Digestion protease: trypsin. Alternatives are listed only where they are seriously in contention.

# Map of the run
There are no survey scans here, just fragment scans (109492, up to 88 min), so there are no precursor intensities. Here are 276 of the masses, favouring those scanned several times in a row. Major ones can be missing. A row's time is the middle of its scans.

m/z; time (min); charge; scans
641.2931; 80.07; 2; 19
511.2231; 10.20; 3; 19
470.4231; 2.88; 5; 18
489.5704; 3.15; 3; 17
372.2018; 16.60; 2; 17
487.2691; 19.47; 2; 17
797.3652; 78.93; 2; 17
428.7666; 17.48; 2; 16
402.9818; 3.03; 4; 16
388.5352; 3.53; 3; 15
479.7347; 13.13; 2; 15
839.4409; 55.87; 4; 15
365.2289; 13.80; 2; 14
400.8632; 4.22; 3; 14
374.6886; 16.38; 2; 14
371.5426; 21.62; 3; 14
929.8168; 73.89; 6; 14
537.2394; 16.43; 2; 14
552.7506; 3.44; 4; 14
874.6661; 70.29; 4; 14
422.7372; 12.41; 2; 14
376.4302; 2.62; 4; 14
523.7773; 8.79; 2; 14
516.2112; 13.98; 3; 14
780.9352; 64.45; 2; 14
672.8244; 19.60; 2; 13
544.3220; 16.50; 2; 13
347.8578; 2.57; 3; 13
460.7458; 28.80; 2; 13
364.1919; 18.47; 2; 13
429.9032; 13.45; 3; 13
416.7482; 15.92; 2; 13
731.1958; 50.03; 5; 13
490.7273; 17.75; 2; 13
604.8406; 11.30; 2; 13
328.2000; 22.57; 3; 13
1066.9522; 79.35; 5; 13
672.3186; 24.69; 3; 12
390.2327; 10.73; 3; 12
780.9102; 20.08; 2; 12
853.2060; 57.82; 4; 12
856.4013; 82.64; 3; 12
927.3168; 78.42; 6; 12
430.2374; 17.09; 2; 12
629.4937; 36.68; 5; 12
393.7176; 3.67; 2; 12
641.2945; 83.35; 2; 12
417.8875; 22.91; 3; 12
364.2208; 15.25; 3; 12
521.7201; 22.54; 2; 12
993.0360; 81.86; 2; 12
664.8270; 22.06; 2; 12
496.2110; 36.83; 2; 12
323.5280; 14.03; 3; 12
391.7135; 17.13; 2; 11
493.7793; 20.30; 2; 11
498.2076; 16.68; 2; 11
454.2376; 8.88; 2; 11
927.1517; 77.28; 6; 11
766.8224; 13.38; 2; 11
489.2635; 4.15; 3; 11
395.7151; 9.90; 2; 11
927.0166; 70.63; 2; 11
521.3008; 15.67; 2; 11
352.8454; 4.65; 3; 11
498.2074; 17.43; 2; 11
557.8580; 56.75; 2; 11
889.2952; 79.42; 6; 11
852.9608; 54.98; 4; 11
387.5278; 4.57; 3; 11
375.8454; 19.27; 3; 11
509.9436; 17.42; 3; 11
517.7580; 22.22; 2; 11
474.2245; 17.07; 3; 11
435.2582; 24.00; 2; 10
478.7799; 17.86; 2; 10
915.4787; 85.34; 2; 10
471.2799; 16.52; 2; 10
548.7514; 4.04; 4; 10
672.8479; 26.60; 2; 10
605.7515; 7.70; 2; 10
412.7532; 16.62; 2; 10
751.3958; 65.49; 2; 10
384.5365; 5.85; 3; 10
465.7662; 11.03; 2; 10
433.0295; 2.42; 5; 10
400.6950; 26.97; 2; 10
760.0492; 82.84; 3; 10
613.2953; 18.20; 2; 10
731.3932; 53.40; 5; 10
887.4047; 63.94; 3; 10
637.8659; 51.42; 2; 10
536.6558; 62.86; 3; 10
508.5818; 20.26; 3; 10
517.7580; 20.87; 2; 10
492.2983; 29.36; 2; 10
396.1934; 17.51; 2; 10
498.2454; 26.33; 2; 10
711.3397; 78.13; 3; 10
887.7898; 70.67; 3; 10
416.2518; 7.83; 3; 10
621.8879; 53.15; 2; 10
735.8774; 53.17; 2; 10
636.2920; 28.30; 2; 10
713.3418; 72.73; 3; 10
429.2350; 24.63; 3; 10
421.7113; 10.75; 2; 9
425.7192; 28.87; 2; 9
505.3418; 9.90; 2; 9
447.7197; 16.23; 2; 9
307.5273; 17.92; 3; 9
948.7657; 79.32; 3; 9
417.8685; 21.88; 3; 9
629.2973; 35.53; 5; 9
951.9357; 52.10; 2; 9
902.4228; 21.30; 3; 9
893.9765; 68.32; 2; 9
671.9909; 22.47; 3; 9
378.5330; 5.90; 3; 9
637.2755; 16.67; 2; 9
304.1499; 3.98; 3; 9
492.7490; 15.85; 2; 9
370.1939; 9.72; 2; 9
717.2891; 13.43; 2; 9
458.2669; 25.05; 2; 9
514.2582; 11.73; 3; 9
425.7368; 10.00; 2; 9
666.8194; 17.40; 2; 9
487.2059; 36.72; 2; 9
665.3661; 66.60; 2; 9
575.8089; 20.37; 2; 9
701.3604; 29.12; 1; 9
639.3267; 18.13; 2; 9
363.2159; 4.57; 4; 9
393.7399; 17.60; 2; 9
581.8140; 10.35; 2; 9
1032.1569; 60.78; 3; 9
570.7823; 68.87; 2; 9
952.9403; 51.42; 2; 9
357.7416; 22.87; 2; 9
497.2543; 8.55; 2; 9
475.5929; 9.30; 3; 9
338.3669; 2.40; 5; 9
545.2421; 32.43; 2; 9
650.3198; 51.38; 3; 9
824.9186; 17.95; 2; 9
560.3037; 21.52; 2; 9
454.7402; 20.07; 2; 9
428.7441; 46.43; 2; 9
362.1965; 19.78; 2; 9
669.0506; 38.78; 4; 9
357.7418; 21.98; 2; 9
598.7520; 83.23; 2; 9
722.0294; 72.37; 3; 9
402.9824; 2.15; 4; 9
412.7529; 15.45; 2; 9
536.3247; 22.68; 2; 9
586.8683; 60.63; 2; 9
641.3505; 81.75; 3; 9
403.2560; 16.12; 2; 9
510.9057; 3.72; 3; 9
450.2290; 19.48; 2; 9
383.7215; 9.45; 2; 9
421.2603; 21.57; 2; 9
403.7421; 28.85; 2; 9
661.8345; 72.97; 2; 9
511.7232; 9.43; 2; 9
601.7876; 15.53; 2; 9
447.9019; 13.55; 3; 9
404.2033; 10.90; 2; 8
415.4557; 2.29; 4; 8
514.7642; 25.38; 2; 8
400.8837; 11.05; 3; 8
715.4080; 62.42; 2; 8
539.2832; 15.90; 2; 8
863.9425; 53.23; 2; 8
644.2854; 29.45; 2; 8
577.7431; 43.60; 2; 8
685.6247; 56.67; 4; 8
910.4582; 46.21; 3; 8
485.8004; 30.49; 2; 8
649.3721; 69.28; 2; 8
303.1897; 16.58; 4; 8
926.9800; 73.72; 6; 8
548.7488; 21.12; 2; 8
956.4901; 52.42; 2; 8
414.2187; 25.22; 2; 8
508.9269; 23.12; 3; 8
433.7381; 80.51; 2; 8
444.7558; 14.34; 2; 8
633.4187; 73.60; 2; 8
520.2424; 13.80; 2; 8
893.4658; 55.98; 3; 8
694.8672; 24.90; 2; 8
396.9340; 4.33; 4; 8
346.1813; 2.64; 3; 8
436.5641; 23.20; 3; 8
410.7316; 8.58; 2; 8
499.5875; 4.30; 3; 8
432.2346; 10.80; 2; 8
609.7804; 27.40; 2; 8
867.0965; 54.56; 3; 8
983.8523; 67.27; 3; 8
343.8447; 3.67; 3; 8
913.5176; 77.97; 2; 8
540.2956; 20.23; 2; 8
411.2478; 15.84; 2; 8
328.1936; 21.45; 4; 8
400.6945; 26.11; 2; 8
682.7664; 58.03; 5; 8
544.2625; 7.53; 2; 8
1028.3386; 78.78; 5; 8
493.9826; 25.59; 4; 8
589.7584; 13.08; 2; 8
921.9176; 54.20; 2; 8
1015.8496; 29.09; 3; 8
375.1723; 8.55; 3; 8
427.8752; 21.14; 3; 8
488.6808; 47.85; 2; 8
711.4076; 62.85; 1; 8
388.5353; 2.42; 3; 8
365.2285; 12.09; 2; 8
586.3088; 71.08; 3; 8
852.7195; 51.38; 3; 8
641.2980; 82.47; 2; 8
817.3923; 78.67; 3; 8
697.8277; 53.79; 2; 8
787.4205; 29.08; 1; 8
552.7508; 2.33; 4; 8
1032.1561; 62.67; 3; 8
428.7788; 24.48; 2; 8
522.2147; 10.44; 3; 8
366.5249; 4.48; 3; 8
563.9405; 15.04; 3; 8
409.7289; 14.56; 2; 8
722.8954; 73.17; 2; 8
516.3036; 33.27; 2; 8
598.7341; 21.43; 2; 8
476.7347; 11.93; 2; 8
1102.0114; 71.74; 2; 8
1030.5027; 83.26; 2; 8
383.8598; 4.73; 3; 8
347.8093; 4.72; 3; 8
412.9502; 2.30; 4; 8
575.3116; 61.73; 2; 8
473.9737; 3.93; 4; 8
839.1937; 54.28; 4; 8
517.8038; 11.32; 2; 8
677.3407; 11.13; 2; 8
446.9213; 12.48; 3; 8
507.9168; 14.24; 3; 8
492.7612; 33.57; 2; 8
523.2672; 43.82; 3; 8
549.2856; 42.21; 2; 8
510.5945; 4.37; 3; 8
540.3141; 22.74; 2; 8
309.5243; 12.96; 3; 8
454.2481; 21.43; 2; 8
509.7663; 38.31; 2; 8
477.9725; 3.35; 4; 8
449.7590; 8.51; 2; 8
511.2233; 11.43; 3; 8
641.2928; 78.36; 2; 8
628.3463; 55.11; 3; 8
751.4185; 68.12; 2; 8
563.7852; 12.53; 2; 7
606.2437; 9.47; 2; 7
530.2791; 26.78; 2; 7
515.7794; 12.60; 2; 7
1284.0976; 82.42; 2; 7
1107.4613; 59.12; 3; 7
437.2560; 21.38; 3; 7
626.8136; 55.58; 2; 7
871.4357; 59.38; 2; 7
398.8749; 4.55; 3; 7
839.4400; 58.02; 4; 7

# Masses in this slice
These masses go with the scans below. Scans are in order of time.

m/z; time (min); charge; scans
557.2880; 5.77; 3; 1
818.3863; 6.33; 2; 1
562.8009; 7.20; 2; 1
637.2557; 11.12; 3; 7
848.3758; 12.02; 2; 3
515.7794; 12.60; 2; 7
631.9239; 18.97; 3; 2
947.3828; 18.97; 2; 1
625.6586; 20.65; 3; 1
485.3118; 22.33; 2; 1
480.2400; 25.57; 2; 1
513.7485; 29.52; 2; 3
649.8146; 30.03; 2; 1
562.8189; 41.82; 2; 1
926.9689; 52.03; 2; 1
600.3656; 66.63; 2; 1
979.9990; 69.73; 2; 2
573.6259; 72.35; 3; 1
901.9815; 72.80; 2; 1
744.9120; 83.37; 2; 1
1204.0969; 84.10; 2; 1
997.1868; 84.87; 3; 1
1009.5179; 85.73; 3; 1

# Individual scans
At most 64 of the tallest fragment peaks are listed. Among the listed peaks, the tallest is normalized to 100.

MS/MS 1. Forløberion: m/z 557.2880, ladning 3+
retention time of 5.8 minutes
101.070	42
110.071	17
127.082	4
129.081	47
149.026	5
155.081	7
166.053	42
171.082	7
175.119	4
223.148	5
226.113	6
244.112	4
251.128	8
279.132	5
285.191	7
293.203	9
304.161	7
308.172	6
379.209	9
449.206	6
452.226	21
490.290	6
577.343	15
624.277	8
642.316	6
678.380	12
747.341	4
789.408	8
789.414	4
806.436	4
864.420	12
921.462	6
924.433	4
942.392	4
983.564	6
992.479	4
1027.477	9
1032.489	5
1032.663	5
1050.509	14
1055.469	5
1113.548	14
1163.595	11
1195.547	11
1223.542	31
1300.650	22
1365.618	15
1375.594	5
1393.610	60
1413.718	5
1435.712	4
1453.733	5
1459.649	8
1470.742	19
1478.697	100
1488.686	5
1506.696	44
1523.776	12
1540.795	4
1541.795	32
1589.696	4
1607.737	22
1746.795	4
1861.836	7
Proposed sequence: GAAGIHIEDQTSTNKK
Chance of being right: 0.99
Fragment assignments: [(101.070, "a2"), (110.071, "imm(H)"), (308.172, "internal GIH"), (379.209, "internal AGIH"), (452.226, "y8-H2O++"), (490.290, "y4"), (642.316, "y11-NH3++"), (678.380, "y6"), (789.408, "y7-NH3"), (806.436, "y7"), (864.420, "b9"), (921.462, "y8"), (992.479, "b10"), (1032.489, "y9-H2O"), (1050.509, "y9"), (1163.595, "y10"), (1300.650, "y11"), (1413.718, "y12"), (1453.733, "y13-NH3"), (1470.742, "y13"), (1506.696, "b15-NH3"), (1523.776, "y14-H2O"), (1541.795, "y14")]

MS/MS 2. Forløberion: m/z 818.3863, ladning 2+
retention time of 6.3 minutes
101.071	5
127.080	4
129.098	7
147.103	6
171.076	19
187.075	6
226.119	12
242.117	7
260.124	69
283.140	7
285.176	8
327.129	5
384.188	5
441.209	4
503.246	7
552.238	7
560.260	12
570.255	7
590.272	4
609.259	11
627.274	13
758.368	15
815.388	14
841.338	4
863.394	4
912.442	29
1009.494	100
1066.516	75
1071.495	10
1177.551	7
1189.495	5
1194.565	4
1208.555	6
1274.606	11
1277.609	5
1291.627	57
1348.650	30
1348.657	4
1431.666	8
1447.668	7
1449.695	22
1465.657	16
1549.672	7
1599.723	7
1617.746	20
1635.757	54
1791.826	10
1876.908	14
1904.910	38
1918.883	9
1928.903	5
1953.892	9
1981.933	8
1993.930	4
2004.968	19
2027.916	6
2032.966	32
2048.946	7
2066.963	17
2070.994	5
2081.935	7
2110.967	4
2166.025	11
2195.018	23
Proposed sequence: GETGPQGPPGPTGPSGDK
Chance of being right: 0.99
Fragment assignments: [(101.071, "imm(Q)"), (226.119, "internal PQ"), (260.124, "a3"), (283.140, "internal GPQ"), (327.129, "b4-H2O"), (384.188, "internal TGPQ"), (503.246, "y5"), (552.238, "b6-H2O"), (570.255, "b6"), (609.259, "b7-H2O"), (627.274, "b7"), (758.368, "y8"), (815.388, "y9"), (912.442, "y10"), (1009.494, "y11"), (1066.516, "y12"), (1177.551, "y13-NH3"), (1194.565, "y13"), (1274.606, "y14-NH3"), (1291.627, "y14"), (1348.650, "y15"), (1449.695, "y16"), (1635.757, "precursor")]

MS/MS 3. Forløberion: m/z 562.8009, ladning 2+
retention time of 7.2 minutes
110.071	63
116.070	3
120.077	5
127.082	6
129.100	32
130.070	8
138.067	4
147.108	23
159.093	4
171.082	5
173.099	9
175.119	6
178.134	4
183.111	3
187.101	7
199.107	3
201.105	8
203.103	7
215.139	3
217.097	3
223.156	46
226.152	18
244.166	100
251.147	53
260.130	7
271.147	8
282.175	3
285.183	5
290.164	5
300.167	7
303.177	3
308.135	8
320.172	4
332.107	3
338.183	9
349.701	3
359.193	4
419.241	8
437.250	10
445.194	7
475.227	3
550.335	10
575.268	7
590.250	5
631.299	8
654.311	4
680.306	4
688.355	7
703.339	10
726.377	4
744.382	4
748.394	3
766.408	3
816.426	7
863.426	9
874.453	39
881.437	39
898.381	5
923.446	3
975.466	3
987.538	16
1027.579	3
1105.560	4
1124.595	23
Proposed sequence: HLSVISEDPK
Chance of being right: 0.99
Fragment assignments: [(110.071, "imm(H)"), (223.156, "a2"), (244.166, "y2"), (251.147, "b2"), (320.172, "b3-H2O"), (332.107, "internal SED"), (338.183, "b3"), (359.193, "y3"), (419.241, "b4-H2O"), (437.250, "b4"), (445.194, "internal ISED"), (550.335, "b5"), (575.268, "y5"), (688.355, "y6"), (748.394, "b7-H2O"), (766.408, "b7"), (863.426, "b8-H2O"), (874.453, "y8"), (881.437, "b8"), (987.538, "y9"), (1124.595, "precursor")]

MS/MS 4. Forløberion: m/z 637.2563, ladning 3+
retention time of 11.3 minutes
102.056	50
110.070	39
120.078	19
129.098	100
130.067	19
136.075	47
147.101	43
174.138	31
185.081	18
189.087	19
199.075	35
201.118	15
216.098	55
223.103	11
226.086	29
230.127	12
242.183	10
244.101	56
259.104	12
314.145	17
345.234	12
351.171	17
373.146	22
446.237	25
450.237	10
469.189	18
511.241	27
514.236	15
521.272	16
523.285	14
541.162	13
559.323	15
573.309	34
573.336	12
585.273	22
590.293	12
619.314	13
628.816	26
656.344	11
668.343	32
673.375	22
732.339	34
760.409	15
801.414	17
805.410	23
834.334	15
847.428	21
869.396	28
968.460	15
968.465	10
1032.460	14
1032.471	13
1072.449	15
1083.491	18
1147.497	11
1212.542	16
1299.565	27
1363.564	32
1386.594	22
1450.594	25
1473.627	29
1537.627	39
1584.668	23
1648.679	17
Proposed sequence: NEESSSEDYHFAYGM[Oxidation]K
Chance of being right: 0.99
Fragment assignments: [(102.056, "imm(E)"), (110.070, "imm(H)"), (120.078, "imm(F)"), (136.075, "imm(Y)"), (216.098, "a2"), (226.086, "b2-H2O"), (351.171, "y3"), (450.237, "y4-CH4SO"), (514.236, "y4"), (521.272, "y5-CH4SO"), (585.273, "y5"), (668.343, "y6-CH4SO"), (732.339, "y6"), (869.396, "y7"), (968.465, "y8-CH4SO"), (1032.460, "y8"), (1083.491, "y9-CH4SO"), (1147.497, "y9"), (1212.542, "y10-CH4SO"), (1299.565, "y11-CH4SO"), (1363.564, "y11"), (1386.594, "y12-CH4SO"), (1450.594, "y12"), (1473.627, "y13-CH4SO"), (1537.627, "y13"), (1648.679, "y14-H2O")]

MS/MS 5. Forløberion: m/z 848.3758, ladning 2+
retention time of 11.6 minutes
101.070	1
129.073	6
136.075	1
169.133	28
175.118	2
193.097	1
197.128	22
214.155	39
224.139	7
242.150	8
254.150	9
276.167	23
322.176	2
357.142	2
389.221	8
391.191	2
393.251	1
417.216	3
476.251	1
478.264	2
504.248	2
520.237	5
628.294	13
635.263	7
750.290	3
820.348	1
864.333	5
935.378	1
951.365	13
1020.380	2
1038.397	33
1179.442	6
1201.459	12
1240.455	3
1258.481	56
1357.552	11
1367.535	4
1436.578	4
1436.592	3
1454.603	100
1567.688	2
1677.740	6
Proposed sequence: QIPVGYSSNDDEDTR
Chance of being right: 0.98
Fragment assignments: [(101.070, "a1"), (136.075, "imm(Y)"), (169.133, "internal PV-CO"), (175.118, "y1"), (197.128, "internal PV"), (214.155, "a2"), (224.139, "b2-H2O"), (242.150, "b2"), (254.150, "internal PVG"), (276.167, "y2"), (322.176, "b3-NH3"), (391.191, "y3"), (417.216, "internal PVGY"), (478.264, "b5-NH3"), (504.248, "internal PVGYS"), (520.237, "y4"), (635.263, "y5"), (750.290, "y6"), (864.333, "y7"), (951.365, "y8"), (1020.380, "y9-H2O"), (1038.397, "y9"), (1201.459, "y10"), (1258.481, "y11"), (1357.552, "y12"), (1436.592, "y13-H2O"), (1454.603, "y13"), (1567.688, "y14")]

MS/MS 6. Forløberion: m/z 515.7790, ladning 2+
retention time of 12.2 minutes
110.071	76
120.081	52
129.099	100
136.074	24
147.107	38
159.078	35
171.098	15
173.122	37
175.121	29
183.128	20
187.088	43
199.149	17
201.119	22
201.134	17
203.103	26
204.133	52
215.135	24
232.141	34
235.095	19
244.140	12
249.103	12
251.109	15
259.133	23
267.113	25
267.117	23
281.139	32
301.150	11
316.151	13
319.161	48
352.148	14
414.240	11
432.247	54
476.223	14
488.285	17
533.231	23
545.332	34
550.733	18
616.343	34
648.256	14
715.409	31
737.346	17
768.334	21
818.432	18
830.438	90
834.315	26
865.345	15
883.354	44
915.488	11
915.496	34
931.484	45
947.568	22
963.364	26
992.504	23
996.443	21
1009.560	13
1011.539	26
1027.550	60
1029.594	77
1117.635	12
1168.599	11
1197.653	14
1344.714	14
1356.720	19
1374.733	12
Proposed sequence: VTDVQEALR
Chance of being right: 0.90
Fragment assignments: [(175.121, "y1"), (316.151, "b3"), (488.285, "y4"), (616.343, "y5"), (715.409, "y6"), (830.438, "y7"), (931.484, "y8")]

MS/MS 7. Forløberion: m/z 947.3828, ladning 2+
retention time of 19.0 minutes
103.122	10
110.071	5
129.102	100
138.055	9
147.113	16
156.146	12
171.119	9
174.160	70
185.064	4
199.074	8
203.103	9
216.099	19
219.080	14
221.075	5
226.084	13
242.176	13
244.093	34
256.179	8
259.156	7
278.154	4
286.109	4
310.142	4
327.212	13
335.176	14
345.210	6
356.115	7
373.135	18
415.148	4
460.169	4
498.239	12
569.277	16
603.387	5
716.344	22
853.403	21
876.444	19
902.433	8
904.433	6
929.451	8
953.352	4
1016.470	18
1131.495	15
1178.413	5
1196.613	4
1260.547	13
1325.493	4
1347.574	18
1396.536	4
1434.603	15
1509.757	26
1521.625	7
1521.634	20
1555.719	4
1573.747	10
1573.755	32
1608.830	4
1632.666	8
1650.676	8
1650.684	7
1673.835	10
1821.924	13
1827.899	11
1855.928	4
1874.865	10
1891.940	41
Against scan 4, the neutral mass is about 16.00 Da lighter. Moved by the same mass: that scan's y3 to 335.176, y4 to 498.239, y5 to 569.277, y6 to 716.344, y7 to 853.403.
Proposed sequence: NEESSSEDYHFAYGMK
Chance of being right: 0.99
Fragment assignments: [(110.071, "imm(H)"), (129.102, "y1-H2O"), (147.113, "y1"), (216.099, "a2"), (226.084, "b2-H2O"), (244.093, "b2"), (278.154, "y2"), (335.176, "y3"), (373.135, "b3"), (460.169, "b4"), (498.239, "y4"), (569.277, "y5"), (716.344, "y6"), (853.403, "y7"), (1016.470, "y8"), (1131.495, "y9"), (1260.547, "y10"), (1325.493, "b11"), (1347.574, "y11"), (1396.536, "b12"), (1434.603, "y12"), (1521.634, "y13"), (1632.666, "y14-H2O"), (1650.676, "y14")]

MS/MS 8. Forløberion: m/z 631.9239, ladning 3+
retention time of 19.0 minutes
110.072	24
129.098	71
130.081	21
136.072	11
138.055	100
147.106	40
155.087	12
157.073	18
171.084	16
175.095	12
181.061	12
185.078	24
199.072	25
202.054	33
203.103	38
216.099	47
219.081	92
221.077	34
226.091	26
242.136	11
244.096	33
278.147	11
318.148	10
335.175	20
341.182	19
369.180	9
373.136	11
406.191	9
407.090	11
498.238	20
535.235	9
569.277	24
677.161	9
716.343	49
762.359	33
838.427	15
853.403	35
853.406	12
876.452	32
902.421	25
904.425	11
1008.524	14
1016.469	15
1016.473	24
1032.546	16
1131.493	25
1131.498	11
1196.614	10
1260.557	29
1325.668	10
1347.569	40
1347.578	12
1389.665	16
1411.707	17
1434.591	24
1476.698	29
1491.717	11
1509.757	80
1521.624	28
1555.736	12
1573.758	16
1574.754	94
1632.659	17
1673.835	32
The same neutral mass as scan 7, in a different charge state and at about the same time. Shared peaks include scan 7's y5, y6, y7, y8, y9, y11, y12 and y13.
Proposed sequence: NEESSSEDYHFAYGMK
Chance of being right: 0.99
Fragment assignments: [(110.072, "imm(H)"), (216.099, "a2"), (244.096, "b2"), (318.148, "y3-NH3"), (335.175, "y3"), (373.136, "b3"), (498.238, "y4"), (569.277, "y5"), (716.343, "y6"), (853.403, "y7"), (1016.469, "y8"), (1131.493, "y9"), (1347.569, "y11"), (1434.591, "y12"), (1521.624, "y13"), (1632.659, "y14-H2O")]

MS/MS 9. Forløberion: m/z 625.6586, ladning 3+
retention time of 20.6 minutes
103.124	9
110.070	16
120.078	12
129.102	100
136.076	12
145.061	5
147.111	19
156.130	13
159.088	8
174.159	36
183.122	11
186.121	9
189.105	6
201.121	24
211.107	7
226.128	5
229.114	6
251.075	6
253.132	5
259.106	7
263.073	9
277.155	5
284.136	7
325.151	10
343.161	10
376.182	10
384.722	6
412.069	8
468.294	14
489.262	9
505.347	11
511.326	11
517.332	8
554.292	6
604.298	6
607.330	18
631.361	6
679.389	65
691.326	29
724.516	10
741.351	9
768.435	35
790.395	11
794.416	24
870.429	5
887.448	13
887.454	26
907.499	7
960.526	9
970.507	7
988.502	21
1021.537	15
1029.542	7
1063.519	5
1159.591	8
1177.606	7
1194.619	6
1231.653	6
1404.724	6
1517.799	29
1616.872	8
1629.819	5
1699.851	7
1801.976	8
Proposed sequence: GSNVIRPYTPVSDINDK
Chance of being right: 0.99
Fragment assignments: [(129.102, "y1-H2O"), (136.076, "imm(Y)"), (145.061, "b2"), (147.111, "y1"), (259.106, "b3"), (343.161, "internal DIN"), (376.182, "y3"), (489.262, "y4"), (604.298, "y5"), (691.326, "y6"), (790.395, "y7"), (870.429, "y8-NH3"), (887.448, "y8"), (960.526, "a9"), (970.507, "b9-H2O"), (988.502, "b9"), (1404.724, "y12"), (1517.799, "y13"), (1616.872, "y14")]

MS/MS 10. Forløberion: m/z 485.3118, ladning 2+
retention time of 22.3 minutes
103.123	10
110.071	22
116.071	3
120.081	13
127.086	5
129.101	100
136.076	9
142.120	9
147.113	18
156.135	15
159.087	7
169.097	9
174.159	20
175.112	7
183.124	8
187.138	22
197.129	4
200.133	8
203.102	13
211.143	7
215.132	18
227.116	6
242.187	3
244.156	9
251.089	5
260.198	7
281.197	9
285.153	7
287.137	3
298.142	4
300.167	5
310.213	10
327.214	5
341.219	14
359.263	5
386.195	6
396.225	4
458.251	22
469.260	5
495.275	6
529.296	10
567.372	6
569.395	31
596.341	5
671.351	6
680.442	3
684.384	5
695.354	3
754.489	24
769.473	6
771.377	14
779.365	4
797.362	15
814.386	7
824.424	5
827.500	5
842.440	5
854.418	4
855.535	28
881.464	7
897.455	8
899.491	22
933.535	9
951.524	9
Proposed sequence: ITGQPLVLK at M+1
Chance of being right: 0.99
Fragment assignments: [(129.101, "y1-H2O"), (147.113, "y1"), (197.129, "b2-H2O"), (242.187, "y2-H2O"), (260.198, "y2"), (359.263, "y3"), (569.395, "y5"), (680.442, "y6-NH3"), (754.489, "y7"), (855.535, "y8")]

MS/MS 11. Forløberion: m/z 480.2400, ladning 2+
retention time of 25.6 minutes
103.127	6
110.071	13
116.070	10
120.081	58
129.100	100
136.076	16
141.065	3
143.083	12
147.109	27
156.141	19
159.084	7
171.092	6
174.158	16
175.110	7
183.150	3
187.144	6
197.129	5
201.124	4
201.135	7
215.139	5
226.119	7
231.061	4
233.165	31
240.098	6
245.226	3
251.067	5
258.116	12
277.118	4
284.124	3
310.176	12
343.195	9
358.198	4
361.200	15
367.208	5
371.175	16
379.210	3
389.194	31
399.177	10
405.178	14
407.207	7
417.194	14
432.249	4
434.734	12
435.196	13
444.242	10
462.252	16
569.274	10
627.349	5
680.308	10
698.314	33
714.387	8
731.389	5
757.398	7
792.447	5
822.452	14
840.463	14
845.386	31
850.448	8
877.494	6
Proposed sequence: LFEQMYK at M+1
Chance of being right: 0.95
Fragment assignments: [(120.081, "imm(F)"), (136.076, "imm(Y)"), (233.165, "a2"), (310.176, "y2"), (405.178, "internal FEQ"), (569.274, "y4"), (680.308, "y5-H2O"), (698.314, "y5"), (845.386, "y6")]

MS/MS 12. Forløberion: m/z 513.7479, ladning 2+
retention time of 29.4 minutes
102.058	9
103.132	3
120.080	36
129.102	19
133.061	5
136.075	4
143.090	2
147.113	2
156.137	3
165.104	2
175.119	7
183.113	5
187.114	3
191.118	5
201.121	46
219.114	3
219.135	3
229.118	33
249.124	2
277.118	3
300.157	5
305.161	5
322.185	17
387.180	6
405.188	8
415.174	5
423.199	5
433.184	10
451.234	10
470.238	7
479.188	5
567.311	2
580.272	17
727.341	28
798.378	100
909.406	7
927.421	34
Proposed sequence: VEAFEEFR
Chance of being right: 0.99
Fragment assignments: [(120.080, "imm(F)"), (175.119, "y1"), (191.118, "internal AF-CO"), (201.121, "a2"), (219.114, "internal AF"), (229.118, "b2"), (249.124, "internal FE-CO"), (277.118, "internal FE"), (300.157, "b3"), (305.161, "y2-NH3"), (322.185, "y2"), (451.234, "y3"), (580.272, "y4"), (727.341, "y5"), (798.378, "y6"), (909.406, "y7-H2O"), (927.421, "y7")]

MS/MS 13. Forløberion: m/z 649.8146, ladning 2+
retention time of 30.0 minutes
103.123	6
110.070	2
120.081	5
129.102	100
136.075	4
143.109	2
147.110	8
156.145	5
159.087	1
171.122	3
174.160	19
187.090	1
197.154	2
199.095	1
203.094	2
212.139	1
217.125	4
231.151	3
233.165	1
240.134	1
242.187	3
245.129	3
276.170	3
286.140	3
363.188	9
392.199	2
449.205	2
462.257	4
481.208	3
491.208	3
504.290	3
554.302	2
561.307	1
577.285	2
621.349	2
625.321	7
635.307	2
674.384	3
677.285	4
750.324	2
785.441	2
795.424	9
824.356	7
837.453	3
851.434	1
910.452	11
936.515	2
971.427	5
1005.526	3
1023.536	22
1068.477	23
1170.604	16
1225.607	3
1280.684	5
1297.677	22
Proposed sequence: TKPFFWGDGDK at M+1
Chance of being right: 0.99
Fragment assignments: [(120.081, "imm(F)"), (129.102, "y1-H2O"), (147.110, "y1"), (212.139, "b2-H2O"), (491.208, "y5"), (621.349, "b5"), (677.285, "y6"), (824.356, "y7"), (971.427, "y8"), (1068.477, "y9")]

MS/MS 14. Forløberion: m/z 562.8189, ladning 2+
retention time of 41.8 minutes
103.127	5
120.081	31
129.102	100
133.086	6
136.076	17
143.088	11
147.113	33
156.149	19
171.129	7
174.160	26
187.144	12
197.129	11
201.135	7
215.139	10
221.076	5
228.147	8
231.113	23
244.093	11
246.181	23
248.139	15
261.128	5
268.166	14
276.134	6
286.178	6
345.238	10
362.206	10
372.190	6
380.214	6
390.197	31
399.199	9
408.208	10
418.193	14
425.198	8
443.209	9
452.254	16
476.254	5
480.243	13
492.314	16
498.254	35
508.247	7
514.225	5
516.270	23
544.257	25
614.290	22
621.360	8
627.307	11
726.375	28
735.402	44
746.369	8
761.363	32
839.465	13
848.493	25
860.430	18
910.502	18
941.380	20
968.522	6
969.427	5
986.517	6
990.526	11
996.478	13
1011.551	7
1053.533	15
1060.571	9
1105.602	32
Proposed sequence: LTAIVIDHDK
Chance of being right: 0.99
Fragment assignments: [(129.102, "y1-H2O"), (147.113, "y1"), (187.144, "a2"), (197.129, "b2-H2O"), (215.139, "b2"), (268.166, "b3-H2O"), (286.178, "b3"), (399.199, "y3"), (514.225, "y4"), (627.307, "y5"), (726.375, "y6"), (839.465, "y7"), (910.502, "y8"), (1011.551, "y9")]

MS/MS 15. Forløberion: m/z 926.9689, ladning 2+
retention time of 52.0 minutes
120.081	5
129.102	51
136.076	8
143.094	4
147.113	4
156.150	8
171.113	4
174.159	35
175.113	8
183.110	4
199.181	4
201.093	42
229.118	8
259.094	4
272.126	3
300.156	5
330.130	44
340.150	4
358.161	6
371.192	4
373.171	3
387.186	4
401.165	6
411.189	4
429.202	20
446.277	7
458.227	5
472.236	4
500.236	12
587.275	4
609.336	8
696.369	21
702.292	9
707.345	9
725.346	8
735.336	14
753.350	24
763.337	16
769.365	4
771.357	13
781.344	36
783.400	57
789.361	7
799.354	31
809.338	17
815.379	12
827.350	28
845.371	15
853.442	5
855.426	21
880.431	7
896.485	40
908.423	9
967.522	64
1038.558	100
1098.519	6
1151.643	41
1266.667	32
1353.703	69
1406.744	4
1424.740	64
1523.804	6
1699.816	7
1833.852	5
Proposed sequence: AEEVASDIAALSSYGTIR
Chance of being right: 0.99
Fragment assignments: [(136.076, "imm(Y)"), (171.113, "internal VA"), (229.118, "internal EV"), (259.094, "internal EE"), (300.156, "internal EVA"), (330.130, "b3"), (340.150, "internal EEV-H2O"), (358.161, "internal EEV"), (371.192, "internal DIAA"), (373.171, "internal VASD"), (387.186, "internal EVAS"), (411.189, "b4-H2O"), (429.202, "b4"), (446.277, "y4"), (500.236, "b5"), (609.336, "y5"), (696.369, "y6"), (702.292, "b7"), (783.400, "y7"), (815.379, "b8"), (896.485, "y8"), (967.522, "y9"), (1038.558, "y10"), (1151.643, "y11"), (1266.667, "y12"), (1353.703, "y13"), (1424.740, "y14"), (1523.804, "y15")]

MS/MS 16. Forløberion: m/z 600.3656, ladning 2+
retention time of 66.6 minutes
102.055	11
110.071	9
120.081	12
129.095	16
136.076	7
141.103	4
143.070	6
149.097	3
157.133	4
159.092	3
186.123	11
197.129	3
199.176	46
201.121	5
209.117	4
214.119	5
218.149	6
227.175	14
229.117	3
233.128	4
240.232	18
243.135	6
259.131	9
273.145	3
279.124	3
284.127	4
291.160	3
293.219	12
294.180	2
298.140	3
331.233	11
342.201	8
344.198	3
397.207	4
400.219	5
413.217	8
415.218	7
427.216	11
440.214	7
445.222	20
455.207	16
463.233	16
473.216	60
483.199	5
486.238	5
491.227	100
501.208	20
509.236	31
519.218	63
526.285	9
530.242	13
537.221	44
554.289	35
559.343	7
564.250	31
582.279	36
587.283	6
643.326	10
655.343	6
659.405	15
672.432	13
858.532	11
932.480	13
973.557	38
Proposed sequence: LLDSVIDIIAK
Chance of being right: 0.90
Fragment assignments: [(201.121, "y2-NH3"), (218.149, "y2"), (227.175, "b2"), (331.233, "y3"), (342.201, "b3"), (559.343, "y5"), (672.432, "y6"), (858.532, "y8"), (973.557, "y9")]

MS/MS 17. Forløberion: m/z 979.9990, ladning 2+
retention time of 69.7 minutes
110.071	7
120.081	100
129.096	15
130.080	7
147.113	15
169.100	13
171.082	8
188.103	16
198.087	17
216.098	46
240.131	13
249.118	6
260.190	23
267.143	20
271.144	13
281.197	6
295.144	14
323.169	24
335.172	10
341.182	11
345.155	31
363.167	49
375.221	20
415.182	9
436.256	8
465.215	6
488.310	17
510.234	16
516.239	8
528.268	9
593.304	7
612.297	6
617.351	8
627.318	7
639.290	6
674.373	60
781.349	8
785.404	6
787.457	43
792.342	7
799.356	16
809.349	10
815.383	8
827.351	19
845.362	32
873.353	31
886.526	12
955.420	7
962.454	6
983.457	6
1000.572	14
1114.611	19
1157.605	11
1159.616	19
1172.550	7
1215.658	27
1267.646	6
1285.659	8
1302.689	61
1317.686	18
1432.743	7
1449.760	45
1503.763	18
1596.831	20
Proposed sequence: NTFFFSTNNVIGEIDIK
Chance of being right: 0.99
Fragment assignments: [(120.081, "imm(F)"), (147.113, "y1"), (188.103, "a2"), (198.087, "b2-H2O"), (216.098, "b2"), (295.144, "internal FF"), (335.172, "a3"), (345.155, "b3-H2O"), (363.167, "b3"), (375.221, "y3"), (415.182, "internal GEID"), (488.310, "y4"), (510.234, "b4"), (617.351, "y5"), (639.290, "b5-H2O"), (674.373, "y6"), (787.457, "y7"), (886.526, "y8"), (1000.572, "y9"), (1114.611, "y10"), (1215.658, "y11"), (1285.659, "y12-NH3"), (1302.689, "y12"), (1432.743, "y13-NH3"), (1449.760, "y13"), (1596.831, "y14")]

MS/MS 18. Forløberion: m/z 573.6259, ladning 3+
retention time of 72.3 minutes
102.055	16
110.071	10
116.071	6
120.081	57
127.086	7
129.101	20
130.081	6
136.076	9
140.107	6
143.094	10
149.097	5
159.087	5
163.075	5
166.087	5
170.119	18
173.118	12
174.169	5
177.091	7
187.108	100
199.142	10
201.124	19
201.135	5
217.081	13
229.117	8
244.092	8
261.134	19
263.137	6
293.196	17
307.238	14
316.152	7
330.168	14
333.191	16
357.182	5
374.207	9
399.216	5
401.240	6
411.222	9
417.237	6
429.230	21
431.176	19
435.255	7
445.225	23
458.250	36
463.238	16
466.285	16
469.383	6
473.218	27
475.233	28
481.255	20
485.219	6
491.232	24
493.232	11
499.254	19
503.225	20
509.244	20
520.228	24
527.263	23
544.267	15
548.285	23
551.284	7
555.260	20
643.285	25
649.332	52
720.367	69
Proposed sequence: DVTDIVENIATSQWK
Chance of being right: 0.99
Fragment assignments: [(102.055, "imm(E)"), (129.101, "y1-H2O"), (187.108, "a2"), (316.152, "b3"), (330.168, "internal TDI"), (333.191, "y2"), (417.237, "y7++"), (431.176, "b4"), (503.225, "internal TSQW"), (544.267, "b5"), (548.285, "y4"), (649.332, "y5"), (720.367, "y6")]

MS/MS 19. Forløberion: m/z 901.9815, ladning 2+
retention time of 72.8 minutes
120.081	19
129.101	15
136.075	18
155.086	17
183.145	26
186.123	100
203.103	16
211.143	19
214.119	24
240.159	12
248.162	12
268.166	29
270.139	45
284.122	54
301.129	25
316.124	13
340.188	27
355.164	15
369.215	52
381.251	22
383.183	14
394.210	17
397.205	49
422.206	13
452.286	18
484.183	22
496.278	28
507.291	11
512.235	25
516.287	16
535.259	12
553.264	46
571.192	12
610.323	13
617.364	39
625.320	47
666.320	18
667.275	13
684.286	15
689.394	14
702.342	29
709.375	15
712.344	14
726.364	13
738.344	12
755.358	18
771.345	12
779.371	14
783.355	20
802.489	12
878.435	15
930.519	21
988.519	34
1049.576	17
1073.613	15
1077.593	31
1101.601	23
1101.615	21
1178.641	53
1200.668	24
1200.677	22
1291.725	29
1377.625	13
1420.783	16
Proposed sequence: GDPLELTFQLDNIVTK
Chance of being right: 0.90
Fragment assignments: [(120.081, "imm(F)"), (129.101, "y1-H2O"), (248.162, "y2"), (512.235, "b5"), (625.320, "b6"), (689.394, "y6"), (726.364, "b7"), (930.519, "y8"), (1077.593, "y9"), (1178.641, "y10"), (1291.725, "y11"), (1420.783, "y12")]

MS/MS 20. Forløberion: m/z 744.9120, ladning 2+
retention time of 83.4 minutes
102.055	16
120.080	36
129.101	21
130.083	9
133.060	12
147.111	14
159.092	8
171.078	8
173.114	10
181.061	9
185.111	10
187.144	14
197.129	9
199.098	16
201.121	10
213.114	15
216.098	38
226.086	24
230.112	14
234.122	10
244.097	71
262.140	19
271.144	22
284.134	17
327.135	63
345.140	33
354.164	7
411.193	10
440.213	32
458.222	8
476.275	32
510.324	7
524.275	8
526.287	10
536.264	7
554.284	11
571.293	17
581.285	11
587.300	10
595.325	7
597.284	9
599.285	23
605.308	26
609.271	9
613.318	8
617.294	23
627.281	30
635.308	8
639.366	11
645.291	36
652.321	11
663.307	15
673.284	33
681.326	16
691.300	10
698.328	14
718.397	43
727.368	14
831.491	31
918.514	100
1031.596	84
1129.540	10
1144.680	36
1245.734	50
Proposed sequence: NETLLSILETIDK
Chance of being right: 0.99
Fragment assignments: [(102.055, "imm(E)"), (129.101, "y1-H2O"), (147.111, "y1"), (201.121, "internal LS"), (216.098, "a2"), (226.086, "b2-H2O"), (244.097, "b2"), (262.140, "y2"), (327.135, "b3-H2O"), (345.140, "b3"), (440.213, "b4-H2O"), (458.222, "b4"), (476.275, "y4"), (554.284, "b5-NH3"), (587.300, "y5-H2O"), (605.308, "y5"), (718.397, "y6"), (831.491, "y7"), (918.514, "y8"), (1031.596, "y9"), (1144.680, "y10"), (1245.734, "y11")]

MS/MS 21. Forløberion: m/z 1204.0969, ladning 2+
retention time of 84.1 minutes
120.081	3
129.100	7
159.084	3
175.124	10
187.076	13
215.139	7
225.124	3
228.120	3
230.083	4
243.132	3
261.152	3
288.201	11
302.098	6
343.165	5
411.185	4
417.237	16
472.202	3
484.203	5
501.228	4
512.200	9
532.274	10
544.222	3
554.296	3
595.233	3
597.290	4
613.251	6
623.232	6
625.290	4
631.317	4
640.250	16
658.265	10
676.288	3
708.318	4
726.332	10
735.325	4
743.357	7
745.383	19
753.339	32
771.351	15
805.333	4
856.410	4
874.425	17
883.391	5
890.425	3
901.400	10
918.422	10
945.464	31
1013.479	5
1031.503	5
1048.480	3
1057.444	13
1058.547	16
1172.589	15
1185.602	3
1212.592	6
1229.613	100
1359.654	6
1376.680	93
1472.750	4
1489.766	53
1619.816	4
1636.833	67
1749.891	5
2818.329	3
Proposed sequence: EIGEDNIFLFGNLAENVDELR
Chance of being right: 0.99
Fragment assignments: [(120.081, "imm(F)"), (215.139, "a2"), (225.124, "b2-H2O"), (243.132, "b2"), (288.201, "y2"), (302.098, "internal GED"), (411.185, "b4-H2O"), (472.202, "internal EDNI"), (532.274, "y4"), (544.222, "b5"), (640.250, "b6-H2O"), (658.265, "b6"), (743.357, "a7"), (745.383, "y6"), (753.339, "b7-H2O"), (771.351, "b7"), (856.410, "y7-H2O"), (874.425, "y7"), (890.425, "a8"), (901.400, "b8-NH3"), (918.422, "b8"), (945.464, "y8"), (1031.503, "b9"), (1058.547, "y9"), (1172.589, "y10"), (1212.592, "y11-NH3"), (1229.613, "y11"), (1359.654, "y12-NH3"), (1376.680, "y12"), (1472.750, "y13-NH3"), (1489.766, "y13"), (1619.816, "y14-NH3"), (1636.833, "y14")]

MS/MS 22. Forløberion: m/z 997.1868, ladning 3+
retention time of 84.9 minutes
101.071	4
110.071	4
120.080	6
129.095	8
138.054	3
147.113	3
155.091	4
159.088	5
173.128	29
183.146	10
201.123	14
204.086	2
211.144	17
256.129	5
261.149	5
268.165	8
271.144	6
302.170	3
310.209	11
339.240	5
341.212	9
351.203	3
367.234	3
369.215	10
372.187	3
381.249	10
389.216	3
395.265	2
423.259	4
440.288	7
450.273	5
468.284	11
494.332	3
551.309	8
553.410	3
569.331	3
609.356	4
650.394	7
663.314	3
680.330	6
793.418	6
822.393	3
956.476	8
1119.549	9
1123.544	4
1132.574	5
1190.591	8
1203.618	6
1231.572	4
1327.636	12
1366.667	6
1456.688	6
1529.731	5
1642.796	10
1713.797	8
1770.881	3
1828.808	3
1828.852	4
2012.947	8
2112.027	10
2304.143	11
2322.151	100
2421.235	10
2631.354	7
Proposed sequence: TVTGPLVPLVAIDAWEHAYYLQYQNK
Chance of being right: 0.99
Fragment assignments: [(101.071, "imm(Q)"), (110.071, "imm(H)"), (147.113, "y1"), (173.128, "a2"), (201.123, "b2"), (211.144, "internal PL"), (256.129, "internal TGP"), (268.165, "internal GPL"), (302.170, "b3"), (367.234, "internal GPLV"), (369.215, "internal TGPL"), (372.187, "y3-NH3"), (381.249, "internal PLVA"), (389.216, "y3"), (494.332, "internal PLVAI"), (551.309, "b6-H2O"), (569.331, "b6"), (609.356, "internal PLVAID"), (650.394, "b7-H2O"), (663.314, "y5-NH3"), (680.330, "y5"), (793.418, "y6"), (956.476, "y7"), (1119.549, "y8"), (1190.591, "y9"), (1327.636, "y10"), (1456.688, "y11"), (1642.796, "y12"), (1713.797, "y13"), (1828.808, "y14"), (2012.947, "y16"), (2112.027, "y17"), (2304.143, "y19-H2O"), (2322.151, "y19"), (2421.235, "y20"), (2631.354, "y22")]

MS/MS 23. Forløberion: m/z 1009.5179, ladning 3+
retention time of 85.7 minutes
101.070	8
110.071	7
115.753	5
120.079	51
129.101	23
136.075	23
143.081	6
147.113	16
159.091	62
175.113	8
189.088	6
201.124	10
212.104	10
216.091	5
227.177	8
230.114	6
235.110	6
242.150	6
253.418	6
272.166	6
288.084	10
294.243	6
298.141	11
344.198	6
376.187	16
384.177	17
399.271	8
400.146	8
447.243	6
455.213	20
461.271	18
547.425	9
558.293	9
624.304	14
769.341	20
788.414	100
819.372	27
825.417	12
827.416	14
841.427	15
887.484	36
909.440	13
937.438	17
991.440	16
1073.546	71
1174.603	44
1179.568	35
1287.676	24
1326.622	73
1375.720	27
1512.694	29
Proposed sequence: AADGDEPLPEAIFWLLLTGEVPTESQVK at M+1
Chance of being right: 0.90
Fragment assignments: [(101.070, "imm(Q)"), (120.079, "imm(F)"), (129.101, "y1-H2O"), (143.081, "b2"), (147.113, "y1"), (159.091, "imm(W)"), (227.177, "internal LL"), (230.114, "a3"), (288.084, "internal DGD"), (298.141, "internal PEA"), (455.213, "internal DEPL"), (461.271, "y4"), (558.293, "internal PEAIF"), (769.341, "b8"), (788.414, "y7"), (887.484, "y8"), (1073.546, "y10"), (1174.603, "y11"), (1179.568, "b12"), (1287.676, "y12"), (1326.622, "b13"), (1375.720, "y25-H2O++"), (1512.694, "b14")]

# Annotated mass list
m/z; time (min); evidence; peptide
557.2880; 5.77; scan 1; GAAGIHIEDQTSTNKK
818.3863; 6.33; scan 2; GETGPQGPPGPTGPSGDK
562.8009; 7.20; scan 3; HLSVISEDPK
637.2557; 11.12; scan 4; NEESSSEDYHFAYGM[Oxidation]K
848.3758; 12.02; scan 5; QIPVGYSSNDDEDTR
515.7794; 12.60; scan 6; VTDVQEALR
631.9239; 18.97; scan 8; NEESSSEDYHFAYGMK
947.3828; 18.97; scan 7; NEESSSEDYHFAYGMK
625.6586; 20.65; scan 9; GSNVIRPYTPVSDINDK
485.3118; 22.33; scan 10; ITGQPLVLK at M+1
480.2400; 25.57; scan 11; LFEQMYK at M+1
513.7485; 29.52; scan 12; VEAFEEFR
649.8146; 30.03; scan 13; TKPFFWGDGDK at M+1
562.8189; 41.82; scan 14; LTAIVIDHDK
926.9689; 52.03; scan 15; AEEVASDIAALSSYGTIR
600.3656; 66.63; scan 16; LLDSVIDIIAK
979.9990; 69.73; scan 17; NTFFFSTNNVIGEIDIK
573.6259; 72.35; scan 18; DVTDIVENIATSQWK
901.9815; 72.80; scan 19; GDPLELTFQLDNIVTK
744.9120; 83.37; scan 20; NETLLSILETIDK
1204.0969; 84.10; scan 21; EIGEDNIFLFGNLAENVDELR
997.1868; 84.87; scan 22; TVTGPLVPLVAIDAWEHAYYLQYQNK
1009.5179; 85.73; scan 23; AADGDEPLPEAIFWLLLTGEVPTESQVK at M+1